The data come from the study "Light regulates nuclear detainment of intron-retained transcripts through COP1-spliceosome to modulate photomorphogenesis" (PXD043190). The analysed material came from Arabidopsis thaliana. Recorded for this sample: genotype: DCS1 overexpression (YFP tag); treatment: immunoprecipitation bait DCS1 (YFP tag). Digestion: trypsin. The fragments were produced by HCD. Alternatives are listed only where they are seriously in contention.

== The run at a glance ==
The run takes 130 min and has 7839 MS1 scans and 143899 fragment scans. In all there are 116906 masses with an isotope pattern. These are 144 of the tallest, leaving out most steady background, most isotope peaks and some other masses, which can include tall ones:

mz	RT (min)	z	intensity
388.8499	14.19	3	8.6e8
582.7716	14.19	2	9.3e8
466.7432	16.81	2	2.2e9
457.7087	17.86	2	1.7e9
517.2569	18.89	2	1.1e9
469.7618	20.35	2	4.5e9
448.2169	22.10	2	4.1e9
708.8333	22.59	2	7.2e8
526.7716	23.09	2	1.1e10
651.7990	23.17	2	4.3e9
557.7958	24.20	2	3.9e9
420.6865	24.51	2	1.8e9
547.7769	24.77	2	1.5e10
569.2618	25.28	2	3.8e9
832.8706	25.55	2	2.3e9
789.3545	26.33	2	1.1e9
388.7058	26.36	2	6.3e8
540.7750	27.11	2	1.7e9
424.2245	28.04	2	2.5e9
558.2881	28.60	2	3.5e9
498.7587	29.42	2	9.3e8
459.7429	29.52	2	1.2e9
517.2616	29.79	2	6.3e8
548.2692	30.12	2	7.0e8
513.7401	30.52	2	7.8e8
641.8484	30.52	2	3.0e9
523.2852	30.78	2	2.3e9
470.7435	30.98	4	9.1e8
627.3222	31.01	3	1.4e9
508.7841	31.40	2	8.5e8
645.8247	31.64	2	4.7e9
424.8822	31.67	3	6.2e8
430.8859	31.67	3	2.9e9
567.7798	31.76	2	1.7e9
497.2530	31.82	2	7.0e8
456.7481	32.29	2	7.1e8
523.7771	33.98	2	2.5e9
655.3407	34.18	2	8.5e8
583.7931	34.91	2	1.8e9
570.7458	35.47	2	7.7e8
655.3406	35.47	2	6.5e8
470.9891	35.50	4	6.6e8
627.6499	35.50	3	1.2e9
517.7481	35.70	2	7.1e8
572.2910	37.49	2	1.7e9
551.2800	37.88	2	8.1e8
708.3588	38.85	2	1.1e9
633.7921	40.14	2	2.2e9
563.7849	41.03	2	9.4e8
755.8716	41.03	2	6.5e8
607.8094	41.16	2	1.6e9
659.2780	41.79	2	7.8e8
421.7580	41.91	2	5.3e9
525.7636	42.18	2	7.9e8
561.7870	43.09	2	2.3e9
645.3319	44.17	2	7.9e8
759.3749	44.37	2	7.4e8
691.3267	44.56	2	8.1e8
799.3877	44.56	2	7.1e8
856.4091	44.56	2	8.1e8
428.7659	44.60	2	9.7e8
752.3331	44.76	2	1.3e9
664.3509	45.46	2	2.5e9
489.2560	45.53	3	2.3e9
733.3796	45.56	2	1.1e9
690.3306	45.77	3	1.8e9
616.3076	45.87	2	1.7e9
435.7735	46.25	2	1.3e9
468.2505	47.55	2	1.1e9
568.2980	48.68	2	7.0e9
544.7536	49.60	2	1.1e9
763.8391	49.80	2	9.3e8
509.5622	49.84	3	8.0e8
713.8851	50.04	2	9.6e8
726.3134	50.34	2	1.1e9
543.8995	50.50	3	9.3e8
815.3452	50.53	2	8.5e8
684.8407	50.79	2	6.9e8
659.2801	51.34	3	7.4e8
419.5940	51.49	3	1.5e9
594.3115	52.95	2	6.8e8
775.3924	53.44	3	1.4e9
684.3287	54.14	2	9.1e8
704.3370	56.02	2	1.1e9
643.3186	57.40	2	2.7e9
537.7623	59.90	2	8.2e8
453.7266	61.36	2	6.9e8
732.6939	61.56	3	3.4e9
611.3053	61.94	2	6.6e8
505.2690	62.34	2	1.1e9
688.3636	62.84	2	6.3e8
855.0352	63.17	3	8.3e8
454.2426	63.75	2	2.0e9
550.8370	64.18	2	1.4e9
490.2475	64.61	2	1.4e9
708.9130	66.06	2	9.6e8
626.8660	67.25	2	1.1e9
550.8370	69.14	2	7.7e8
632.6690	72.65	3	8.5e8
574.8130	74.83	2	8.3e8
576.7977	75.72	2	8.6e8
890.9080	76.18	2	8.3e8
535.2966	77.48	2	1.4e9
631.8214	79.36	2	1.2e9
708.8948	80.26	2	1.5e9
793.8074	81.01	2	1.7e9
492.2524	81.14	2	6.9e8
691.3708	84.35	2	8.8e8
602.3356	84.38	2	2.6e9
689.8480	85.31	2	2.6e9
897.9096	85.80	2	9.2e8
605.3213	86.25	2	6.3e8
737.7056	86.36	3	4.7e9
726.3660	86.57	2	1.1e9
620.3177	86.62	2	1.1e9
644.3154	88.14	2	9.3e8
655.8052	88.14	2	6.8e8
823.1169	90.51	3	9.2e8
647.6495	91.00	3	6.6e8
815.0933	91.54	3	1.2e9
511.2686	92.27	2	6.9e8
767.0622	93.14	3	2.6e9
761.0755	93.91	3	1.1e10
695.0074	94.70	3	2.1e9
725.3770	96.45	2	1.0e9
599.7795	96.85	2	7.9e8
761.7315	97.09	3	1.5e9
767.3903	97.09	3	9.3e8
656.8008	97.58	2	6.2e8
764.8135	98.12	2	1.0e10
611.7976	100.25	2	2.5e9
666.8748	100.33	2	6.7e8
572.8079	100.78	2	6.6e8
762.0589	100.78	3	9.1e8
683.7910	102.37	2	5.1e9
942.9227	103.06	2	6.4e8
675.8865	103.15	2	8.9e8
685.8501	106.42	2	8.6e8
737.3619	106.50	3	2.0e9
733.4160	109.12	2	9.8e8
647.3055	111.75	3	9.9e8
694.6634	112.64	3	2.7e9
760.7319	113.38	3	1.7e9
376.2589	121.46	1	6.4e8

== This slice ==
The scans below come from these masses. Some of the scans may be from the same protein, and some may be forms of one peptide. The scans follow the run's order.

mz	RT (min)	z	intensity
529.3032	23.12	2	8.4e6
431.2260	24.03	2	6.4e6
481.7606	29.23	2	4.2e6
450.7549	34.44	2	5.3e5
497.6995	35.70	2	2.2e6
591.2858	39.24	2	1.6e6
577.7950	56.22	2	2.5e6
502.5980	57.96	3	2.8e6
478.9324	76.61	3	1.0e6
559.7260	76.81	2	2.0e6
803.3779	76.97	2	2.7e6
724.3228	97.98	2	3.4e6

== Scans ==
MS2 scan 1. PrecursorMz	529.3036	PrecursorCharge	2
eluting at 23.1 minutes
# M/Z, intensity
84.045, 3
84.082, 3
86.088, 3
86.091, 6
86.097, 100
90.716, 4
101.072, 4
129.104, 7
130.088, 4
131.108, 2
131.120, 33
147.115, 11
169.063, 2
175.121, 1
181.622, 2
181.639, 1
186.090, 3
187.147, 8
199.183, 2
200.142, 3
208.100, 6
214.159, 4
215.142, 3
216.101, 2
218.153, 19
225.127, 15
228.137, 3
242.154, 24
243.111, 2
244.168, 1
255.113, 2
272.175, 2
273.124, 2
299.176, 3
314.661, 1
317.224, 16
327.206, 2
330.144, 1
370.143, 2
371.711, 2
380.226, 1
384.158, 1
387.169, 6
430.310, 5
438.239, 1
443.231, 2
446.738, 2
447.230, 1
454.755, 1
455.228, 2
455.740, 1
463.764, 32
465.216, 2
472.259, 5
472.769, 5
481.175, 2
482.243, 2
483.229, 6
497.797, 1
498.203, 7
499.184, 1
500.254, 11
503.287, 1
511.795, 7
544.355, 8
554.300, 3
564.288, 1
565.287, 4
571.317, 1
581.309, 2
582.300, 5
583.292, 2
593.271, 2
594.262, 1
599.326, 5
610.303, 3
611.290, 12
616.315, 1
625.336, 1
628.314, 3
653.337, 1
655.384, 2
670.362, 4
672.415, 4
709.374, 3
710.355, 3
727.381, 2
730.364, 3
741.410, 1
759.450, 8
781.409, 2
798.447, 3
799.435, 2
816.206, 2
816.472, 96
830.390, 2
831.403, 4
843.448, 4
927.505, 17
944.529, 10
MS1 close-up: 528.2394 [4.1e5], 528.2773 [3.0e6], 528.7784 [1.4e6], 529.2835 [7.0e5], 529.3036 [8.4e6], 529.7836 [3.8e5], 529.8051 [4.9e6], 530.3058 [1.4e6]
Proposed peptide: IQGSQNIVAK, probability 99%
Source protein: Nuclear transport factor 2A (NTF2A, Q9FZK4)
What each peak is: 86.097 is L/I immonium; 816.472 is y8; 463.764 is y9-H2O 2+; 242.154 is b2; 218.153 is y2; 927.505 is y9-NH3; 317.224 is y3; 225.127 is b2-NH3; 611.290 is b6-NH3; 147.115 is y1; 944.529 is y9; 759.450 is y7; 544.355 is y5; 129.104 is y1-H2O; 387.169 is GSQN internal; 430.310 is y4; 472.769 is y9 2+; 101.072 is Q immonium; 130.088 is y1-NH3; 672.415 is y6; 214.159 is a2; 200.142 is y2-H2O; 299.176 is b3; 84.045 is Q-NH3 immonium; 186.090 is QG internal; 610.303 is b6-H2O; 228.137 is NI internal; 84.082 is K-NH3 immonium; 628.314 is b6; 273.124 is QGS internal; 655.384 is y6-NH3; 243.111 is QN internal; 371.711 is y7-NH3 2+; 327.206 is NIV internal; 443.231 is SQNI internal; 216.101 is SQ internal; 255.113 is QGS-H2O internal; 380.226 is y7 2+; 330.144 is SQN internal

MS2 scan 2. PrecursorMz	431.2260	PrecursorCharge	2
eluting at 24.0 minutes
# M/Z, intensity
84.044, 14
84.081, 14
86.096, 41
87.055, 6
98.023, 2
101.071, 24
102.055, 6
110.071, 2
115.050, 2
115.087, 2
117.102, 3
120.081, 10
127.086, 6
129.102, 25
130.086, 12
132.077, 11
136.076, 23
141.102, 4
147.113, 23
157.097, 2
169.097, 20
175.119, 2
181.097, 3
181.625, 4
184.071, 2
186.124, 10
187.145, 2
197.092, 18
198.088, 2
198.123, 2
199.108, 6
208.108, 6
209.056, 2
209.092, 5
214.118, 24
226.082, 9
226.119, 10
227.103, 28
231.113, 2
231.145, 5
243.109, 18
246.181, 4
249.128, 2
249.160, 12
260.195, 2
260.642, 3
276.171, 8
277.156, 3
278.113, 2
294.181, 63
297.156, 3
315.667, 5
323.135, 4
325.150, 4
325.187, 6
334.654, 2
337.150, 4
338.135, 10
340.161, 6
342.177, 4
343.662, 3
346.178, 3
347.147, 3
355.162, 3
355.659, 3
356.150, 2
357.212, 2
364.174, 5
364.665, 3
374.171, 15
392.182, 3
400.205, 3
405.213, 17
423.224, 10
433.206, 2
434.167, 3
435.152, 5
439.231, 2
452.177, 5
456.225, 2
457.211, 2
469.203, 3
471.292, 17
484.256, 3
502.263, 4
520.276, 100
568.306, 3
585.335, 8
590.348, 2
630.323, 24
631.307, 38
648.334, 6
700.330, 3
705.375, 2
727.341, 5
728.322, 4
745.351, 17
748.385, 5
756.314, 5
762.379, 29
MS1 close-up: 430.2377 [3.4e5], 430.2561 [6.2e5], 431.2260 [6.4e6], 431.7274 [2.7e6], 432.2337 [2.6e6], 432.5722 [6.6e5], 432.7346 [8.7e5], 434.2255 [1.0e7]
Proposed peptide: VNQPEFK, probability 99%
Source protein: Probable elongation factor 1-gamma 2 (At1g57720, Q9FVT2)
What each peak is: 520.276 is y4; 294.181 is y2; 631.307 is y5-NH3; 762.379 is y6; 227.103 is PE internal; 129.102 is y1-H2O; 214.118 is b2; 101.071 is Q immonium; 630.323 is y5-H2O; 147.113 is y1; 243.109 is NQ internal; 197.092 is b2-NH3; 405.213 is y3-H2O; 745.351 is y6-NH3; 374.171 is PEF internal; 84.081 is K-NH3 immonium; 84.044 is E-H2O immonium; 130.086 is y1-NH3; 186.124 is a2; 423.224 is y3; 120.081 is F immonium; 226.119 is QP internal; 276.171 is y2-H2O; 102.055 is E immonium; 87.055 is N immonium; 199.108 is PE-CO internal; 648.334 is y5; 340.161 is NQP internal; 209.092 is PE-H2O internal; 315.667 is y5-H2O 2+; 337.150 is QPE-H2O internal; 502.263 is y4-H2O; 342.177 is b3; 325.150 is b3-NH3; 277.156 is y2-NH3; 260.642 is y4 2+; 469.203 is NQPE internal; 355.162 is QPE internal; 198.123 is QP-CO internal; 439.231 is b4

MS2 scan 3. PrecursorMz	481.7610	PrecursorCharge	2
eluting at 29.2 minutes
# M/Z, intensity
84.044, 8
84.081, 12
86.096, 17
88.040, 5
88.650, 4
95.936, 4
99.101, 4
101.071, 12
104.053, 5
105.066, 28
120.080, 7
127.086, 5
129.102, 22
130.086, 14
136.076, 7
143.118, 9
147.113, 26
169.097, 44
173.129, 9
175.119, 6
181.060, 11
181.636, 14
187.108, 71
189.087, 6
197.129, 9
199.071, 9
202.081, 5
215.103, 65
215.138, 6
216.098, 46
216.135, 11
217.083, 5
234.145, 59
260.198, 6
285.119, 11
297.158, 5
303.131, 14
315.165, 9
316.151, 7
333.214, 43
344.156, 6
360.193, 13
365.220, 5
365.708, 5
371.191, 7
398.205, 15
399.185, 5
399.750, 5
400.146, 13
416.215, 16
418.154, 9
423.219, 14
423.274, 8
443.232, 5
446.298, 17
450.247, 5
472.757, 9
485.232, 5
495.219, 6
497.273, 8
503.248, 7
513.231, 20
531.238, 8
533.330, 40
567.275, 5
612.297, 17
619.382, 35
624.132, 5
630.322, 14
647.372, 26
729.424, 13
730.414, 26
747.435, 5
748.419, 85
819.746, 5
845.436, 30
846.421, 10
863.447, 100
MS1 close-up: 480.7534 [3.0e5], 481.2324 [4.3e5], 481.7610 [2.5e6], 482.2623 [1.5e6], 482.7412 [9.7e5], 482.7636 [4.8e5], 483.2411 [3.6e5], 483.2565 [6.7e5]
Proposed peptide: VDTNSLVSK, probability 99%
Source protein: Non-lysosomal glucosylceramidase (C24_LOCUS17486, A0A5S9XRL0)
What each peak is: 863.447 is y8; 748.419 is y7; 187.108 is a2; 215.103 is b2; 234.145 is y2; 216.098 is TN internal; 333.214 is y3; 533.330 is y5; 845.436 is y8-H2O; 647.372 is y6; 730.414 is y7-H2O; 147.113 is y1; 129.102 is y1-H2O; 612.297 is b6-H2O; 446.298 is y4; 86.096 is L/I immonium; 416.215 is TNSL internal; 130.086 is y1-NH3; 303.131 is TNS internal; 423.219 is y8-H2O 2+; 84.081 is K-NH3 immonium; 285.119 is TNS-H2O internal; 216.135 is y2-H2O; 846.421 is y8-NH3; 418.154 is DTNS internal; 199.071 is DT-H2O internal; 472.757 is precursor-H2O 2+; 315.165 is NSL internal; 316.151 is b3; 215.138 is y4-NH3 2+; 189.087 is DT-CO internal; 217.083 is DT internal; 297.158 is NSL-H2O internal; 365.708 is y7-H2O 2+; 88.040 is D immonium; 202.081 is NS internal

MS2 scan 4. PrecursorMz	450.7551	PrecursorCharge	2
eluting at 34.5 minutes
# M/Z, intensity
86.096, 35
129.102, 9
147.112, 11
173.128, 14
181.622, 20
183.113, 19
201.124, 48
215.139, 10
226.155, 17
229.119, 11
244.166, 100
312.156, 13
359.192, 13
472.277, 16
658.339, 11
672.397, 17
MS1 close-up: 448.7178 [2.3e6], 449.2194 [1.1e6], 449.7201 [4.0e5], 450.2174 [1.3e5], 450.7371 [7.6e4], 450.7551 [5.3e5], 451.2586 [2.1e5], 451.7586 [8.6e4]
Proposed peptide: EVTVIDPK, probability 99%
Source protein: Probable pre-mRNA-splicing factor ATP-dependent RNA helicase DEAH5 (At3g26560, Q38953)
What each peak is: 244.166 is y2; 201.124 is a2; 86.096 is L/I immonium; 226.155 is y2-H2O; 672.397 is y6; 472.277 is y4; 359.192 is y3; 312.156 is b3-H2O; 229.119 is b2; 147.112 is y1; 129.102 is y1-H2O

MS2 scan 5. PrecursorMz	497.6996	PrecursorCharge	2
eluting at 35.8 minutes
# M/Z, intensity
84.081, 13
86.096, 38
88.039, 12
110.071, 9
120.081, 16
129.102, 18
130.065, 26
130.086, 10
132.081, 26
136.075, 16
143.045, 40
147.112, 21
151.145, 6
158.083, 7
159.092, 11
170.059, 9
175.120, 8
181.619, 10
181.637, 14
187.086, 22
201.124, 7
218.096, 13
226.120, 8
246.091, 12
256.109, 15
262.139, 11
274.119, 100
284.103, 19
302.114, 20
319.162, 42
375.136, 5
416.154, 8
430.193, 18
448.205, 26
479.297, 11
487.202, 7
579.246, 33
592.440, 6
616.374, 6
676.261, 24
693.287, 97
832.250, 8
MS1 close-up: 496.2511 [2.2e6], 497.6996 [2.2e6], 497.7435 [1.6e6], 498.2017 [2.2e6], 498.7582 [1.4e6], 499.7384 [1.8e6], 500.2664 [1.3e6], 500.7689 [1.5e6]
Proposed peptide: DWNMEGDK, probability 99%
Source protein: Non-lysosomal glucosylceramidase (C24_LOCUS17486, A0A5S9XRL0)
What each peak is: 274.119 is a2; 693.287 is y6; 319.162 is y3; 579.246 is y5; 448.205 is y4; 676.261 is y6-NH3; 147.112 is y1; 302.114 is b2; 284.103 is b2-H2O; 129.102 is y1-H2O; 430.193 is y4-H2O; 84.081 is K-NH3 immonium; 218.096 is NM-CO internal; 88.039 is a1; 246.091 is NM internal; 159.092 is W immonium; 262.139 is y2; 130.086 is y1-NH3; 416.154 is b3; 375.136 is NME internal

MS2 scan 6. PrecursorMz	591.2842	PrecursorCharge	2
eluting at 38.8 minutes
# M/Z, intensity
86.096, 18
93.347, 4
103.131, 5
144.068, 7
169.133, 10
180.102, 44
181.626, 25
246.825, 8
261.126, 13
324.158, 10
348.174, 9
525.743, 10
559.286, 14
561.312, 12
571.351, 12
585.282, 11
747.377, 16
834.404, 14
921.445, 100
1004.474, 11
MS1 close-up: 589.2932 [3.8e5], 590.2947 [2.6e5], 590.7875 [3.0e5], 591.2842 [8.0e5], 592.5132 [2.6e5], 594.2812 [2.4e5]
Proposed peptide: IM(ox)SSGEWVTR, probability 90%
Source protein: Non-lysosomal glucosylceramidase (C24_LOCUS17486, A0A5S9XRL0)
What each peak is: 921.445 is y8; 86.096 is L/I immonium; 747.377 is y6; 559.286 is precursor-CH4SO 2+; 834.404 is y7; 261.126 is b2; 561.312 is y4; 1004.474 is y9-CH4SO; 525.743 is y9-H2O 2+

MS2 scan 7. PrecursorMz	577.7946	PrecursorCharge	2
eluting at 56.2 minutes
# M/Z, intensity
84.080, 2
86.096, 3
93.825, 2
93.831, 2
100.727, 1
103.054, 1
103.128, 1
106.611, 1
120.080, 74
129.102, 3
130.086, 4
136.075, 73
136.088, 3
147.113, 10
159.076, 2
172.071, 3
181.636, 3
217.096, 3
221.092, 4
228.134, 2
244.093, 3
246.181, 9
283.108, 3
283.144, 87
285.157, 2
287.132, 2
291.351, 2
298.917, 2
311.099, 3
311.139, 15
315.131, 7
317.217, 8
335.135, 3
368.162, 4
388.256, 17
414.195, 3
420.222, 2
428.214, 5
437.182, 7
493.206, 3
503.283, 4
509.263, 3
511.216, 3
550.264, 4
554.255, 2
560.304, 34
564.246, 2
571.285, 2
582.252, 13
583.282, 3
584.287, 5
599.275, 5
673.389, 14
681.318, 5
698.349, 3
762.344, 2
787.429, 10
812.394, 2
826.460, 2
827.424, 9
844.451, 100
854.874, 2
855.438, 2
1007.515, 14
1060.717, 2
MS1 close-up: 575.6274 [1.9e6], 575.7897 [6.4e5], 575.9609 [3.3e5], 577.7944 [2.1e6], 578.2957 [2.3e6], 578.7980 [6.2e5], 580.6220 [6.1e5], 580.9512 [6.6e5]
Proposed peptide: FYGNLGDAAVK, probability 99%
Source protein: Non-lysosomal glucosylceramidase (C24_LOCUS17486, A0A5S9XRL0)
What each peak is: 844.451 is y9; 283.144 is a2; 120.080 is F immonium; 136.075 is Y immonium; 560.304 is y6; 388.256 is y4; 311.139 is b2; 1007.515 is y10; 673.389 is y7; 787.429 is y8; 147.113 is y1; 827.424 is y9-NH3; 246.181 is y2; 317.217 is y3; 315.131 is GDAA internal; 130.086 is y1-NH3; 368.162 is b3; 503.283 is y5; 221.092 is YG internal; 335.135 is YGN internal; 172.071 is GN internal; 86.096 is L/I immonium; 244.093 is GDA internal; 129.102 is y1-H2O; 285.157 is GNL internal; 228.134 is NL internal; 84.080 is K-NH3 immonium

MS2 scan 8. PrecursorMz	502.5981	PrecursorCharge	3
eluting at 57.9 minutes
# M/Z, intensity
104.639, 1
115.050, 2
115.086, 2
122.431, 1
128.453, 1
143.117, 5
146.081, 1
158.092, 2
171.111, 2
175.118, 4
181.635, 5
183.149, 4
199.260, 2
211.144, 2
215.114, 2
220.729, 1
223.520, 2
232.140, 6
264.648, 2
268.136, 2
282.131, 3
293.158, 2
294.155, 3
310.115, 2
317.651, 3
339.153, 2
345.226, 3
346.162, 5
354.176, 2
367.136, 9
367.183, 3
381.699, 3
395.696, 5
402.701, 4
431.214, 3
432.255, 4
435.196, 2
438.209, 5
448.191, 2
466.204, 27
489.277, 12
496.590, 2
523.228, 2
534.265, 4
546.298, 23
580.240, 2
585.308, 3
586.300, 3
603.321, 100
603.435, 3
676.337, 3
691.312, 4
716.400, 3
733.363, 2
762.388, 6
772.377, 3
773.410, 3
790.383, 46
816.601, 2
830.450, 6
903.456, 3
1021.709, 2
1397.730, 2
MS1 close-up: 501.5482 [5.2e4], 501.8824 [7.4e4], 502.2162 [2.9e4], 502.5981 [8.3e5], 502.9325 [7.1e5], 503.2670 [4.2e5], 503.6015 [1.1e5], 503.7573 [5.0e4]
Proposed peptide: GDHGVPLGGIGGGSIGR, probability 99%
Source protein: Non-lysosomal glucosylceramidase (C24_LOCUS17486, A0A5S9XRL0)
What each peak is: 603.321 is y7; 790.383 is b9; 466.204 is b5; 546.298 is y6; 489.277 is y5; 367.136 is b4; 762.388 is a9; 830.450 is y10; 232.140 is y2; 143.117 is LG-CO internal; 438.209 is a5; 395.696 is b9 2+; 175.118 is y1; 432.255 is y4; 183.149 is PL-CO internal; 586.300 is y7-NH3; 903.456 is b10; 585.308 is y7-H2O; 345.226 is y3; 676.337 is b7; 282.131 is b6 2+; 367.183 is b8 2+; 772.377 is b9-H2O; 294.155 is HGV internal; 716.400 is y8; 264.648 is y6-H2O 2+; 733.363 is b8; 448.191 is b5-H2O; 158.092 is y1-NH3; 293.158 is y7-H2O 2+; 215.114 is y2-NH3; 115.050 is GG internal; 310.115 is b3; 211.144 is PL internal; 496.590 is precursor-H2O 3+; 171.111 is LG internal

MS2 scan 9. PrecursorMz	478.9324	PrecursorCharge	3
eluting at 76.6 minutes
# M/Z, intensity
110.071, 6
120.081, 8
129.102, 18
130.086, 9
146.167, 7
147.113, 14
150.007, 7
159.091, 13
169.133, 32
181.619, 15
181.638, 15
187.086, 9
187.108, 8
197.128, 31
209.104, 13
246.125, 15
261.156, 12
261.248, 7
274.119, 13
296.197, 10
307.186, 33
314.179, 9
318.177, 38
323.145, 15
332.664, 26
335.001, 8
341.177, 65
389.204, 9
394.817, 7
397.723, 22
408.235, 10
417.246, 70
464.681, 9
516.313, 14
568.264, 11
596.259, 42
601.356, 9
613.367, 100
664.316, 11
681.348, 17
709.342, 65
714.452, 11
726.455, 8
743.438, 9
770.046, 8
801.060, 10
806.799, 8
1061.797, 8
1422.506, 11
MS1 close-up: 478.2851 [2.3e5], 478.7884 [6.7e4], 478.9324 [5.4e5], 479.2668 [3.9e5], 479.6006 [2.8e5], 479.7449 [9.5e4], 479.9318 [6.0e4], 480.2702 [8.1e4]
Proposed peptide: no confident match

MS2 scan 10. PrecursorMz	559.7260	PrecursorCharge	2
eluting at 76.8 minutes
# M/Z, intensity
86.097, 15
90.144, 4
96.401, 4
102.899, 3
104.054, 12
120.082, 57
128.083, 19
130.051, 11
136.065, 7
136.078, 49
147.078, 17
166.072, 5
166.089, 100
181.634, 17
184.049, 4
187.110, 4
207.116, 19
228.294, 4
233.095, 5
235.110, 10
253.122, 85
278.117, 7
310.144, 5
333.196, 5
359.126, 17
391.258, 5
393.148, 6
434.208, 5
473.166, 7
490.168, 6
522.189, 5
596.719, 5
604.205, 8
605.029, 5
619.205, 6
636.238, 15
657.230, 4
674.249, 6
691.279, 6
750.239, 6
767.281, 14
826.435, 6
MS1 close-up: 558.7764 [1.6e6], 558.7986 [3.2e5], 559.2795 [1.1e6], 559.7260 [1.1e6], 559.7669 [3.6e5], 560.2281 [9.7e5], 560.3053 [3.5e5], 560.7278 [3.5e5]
Proposed peptide: YNDENMVSF, probability 99%
Source protein: Probable elongation factor 1-gamma 2 (At1g57720, Q9FVT2) (or a close relative)
What each peak is: 166.089 is y1; 253.122 is y2; 120.082 is F immonium; 136.078 is Y immonium; 359.126 is NDE internal; 636.238 is b5; 767.281 is b6; 104.054 is M immonium; 235.110 is y2-H2O; 278.117 is b2; 473.166 is NDEN internal; 393.148 is b3; 619.205 is b5-NH3; 490.168 is DENM internal; 522.189 is b4; 187.110 is VS internal

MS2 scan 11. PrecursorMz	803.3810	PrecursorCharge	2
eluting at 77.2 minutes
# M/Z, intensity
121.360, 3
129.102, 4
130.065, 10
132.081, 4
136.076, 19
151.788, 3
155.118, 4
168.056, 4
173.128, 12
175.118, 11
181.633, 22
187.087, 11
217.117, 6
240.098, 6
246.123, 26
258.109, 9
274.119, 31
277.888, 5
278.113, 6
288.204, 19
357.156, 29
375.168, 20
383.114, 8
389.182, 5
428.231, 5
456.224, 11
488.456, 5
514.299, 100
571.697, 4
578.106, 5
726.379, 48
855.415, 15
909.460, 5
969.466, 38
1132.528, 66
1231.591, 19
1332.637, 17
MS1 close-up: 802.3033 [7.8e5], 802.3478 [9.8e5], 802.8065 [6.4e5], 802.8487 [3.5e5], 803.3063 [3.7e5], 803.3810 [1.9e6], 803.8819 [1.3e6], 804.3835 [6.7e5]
Proposed peptide: SWTVYNEPDPELR, probability 99%
Source protein: Non-lysosomal glucosylceramidase (C24_LOCUS17486, A0A5S9XRL0)
What each peak is: 514.299 is y4; 1132.528 is y9; 726.379 is y6; 969.466 is y8; 274.119 is b2; 357.156 is b3-H2O; 246.123 is a2; 375.168 is b3; 136.076 is Y immonium; 288.204 is y2; 1231.591 is y10; 1332.637 is y11; 855.415 is y7; 456.224 is b4-H2O; 175.118 is y1; 278.113 is YN internal

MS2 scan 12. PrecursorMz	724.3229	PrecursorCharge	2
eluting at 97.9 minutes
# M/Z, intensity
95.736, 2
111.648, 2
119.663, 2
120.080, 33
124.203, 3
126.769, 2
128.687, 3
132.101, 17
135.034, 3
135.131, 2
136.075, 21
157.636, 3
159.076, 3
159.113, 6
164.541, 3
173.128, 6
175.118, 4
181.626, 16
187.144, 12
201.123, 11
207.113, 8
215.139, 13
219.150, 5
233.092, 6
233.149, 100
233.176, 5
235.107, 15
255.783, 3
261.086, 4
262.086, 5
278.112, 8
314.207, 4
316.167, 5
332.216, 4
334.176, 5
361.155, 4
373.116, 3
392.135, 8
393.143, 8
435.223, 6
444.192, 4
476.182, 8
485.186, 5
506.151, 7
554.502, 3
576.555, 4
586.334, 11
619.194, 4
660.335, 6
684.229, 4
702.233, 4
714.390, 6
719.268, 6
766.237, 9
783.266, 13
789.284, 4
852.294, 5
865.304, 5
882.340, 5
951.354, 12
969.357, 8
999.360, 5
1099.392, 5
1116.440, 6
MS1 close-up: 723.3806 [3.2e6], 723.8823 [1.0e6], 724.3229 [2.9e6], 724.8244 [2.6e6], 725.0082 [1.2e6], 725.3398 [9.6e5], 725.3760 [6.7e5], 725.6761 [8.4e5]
Proposed peptide: YNDENM(ox)VSFVTL, probability 99%
Source protein: Probable elongation factor 1-gamma 2 (At1g57720, Q9FVT2) (or a close relative)
What each peak is: 233.149 is y2; 120.080 is F immonium; 136.075 is Y immonium; 132.101 is y1; 235.107 is SF internal; 783.266 is b6; 215.139 is y2-H2O; 951.354 is b8-H2O; 201.123 is VT internal; 766.237 is b6-NH3; 278.112 is b2; 969.357 is b8; 207.113 is SF-CO internal; 393.143 is b3; 506.151 is DENM(ox) internal; 435.223 is SFVT internal; 173.128 is VT-CO internal; 1116.440 is b9; 262.086 is NM(ox) internal; 882.340 is b7; 334.176 is VSF internal; 316.167 is VSF-H2O internal; 1099.392 is b9-NH3; 865.304 is b7-NH3; 361.155 is NM(ox)V internal; 332.216 is y3; 619.194 is b5-NH3; 261.086 is b2-NH3; 314.207 is y3-H2O

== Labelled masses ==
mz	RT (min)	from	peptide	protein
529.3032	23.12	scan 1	IQGSQNIVAK	NTF2A
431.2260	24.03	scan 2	VNQPEFK	At1g57720
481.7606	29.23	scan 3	VDTNSLVSK	Non-lysosomal glucosylceramidase (A0A5S9XRL0)
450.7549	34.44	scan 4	EVTVIDPK	At3g26560
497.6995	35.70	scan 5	DWNMEGDK	Non-lysosomal glucosylceramidase (A0A5S9XRL0)
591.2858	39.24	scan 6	IM(ox)SSGEWVTR	Non-lysosomal glucosylceramidase (A0A5S9XRL0)
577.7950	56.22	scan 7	FYGNLGDAAVK	Non-lysosomal glucosylceramidase (A0A5S9XRL0)
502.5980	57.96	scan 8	GDHGVPLGGIGGGSIGR	Non-lysosomal glucosylceramidase (A0A5S9XRL0)
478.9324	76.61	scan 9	unknown	-
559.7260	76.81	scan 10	YNDENMVSF	At1g57720 (or a close relative)
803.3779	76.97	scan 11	SWTVYNEPDPELR	Non-lysosomal glucosylceramidase (A0A5S9XRL0)
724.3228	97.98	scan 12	YNDENM(ox)VSFVTL	At1g57720 (or a close relative)

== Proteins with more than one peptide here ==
- Scans 2, 10 and 12: 3 peptides of Probable elongation factor 1-gamma 2 (At1g57720, Q9FVT2). These scans cover residues 194-200 and 307-318 of its 413 residues. 2 of the peptides could also come from a close relative.
- Scans 3, 5, 6, 7, 8 and 11: 6 peptides of Non-lysosomal glucosylceramidase (C24_LOCUS17486, A0A5S9XRL0). These scans cover residues 83-99, 162-169, 179-191, 381-391, 548-557 and 775-783 of its 922 residues.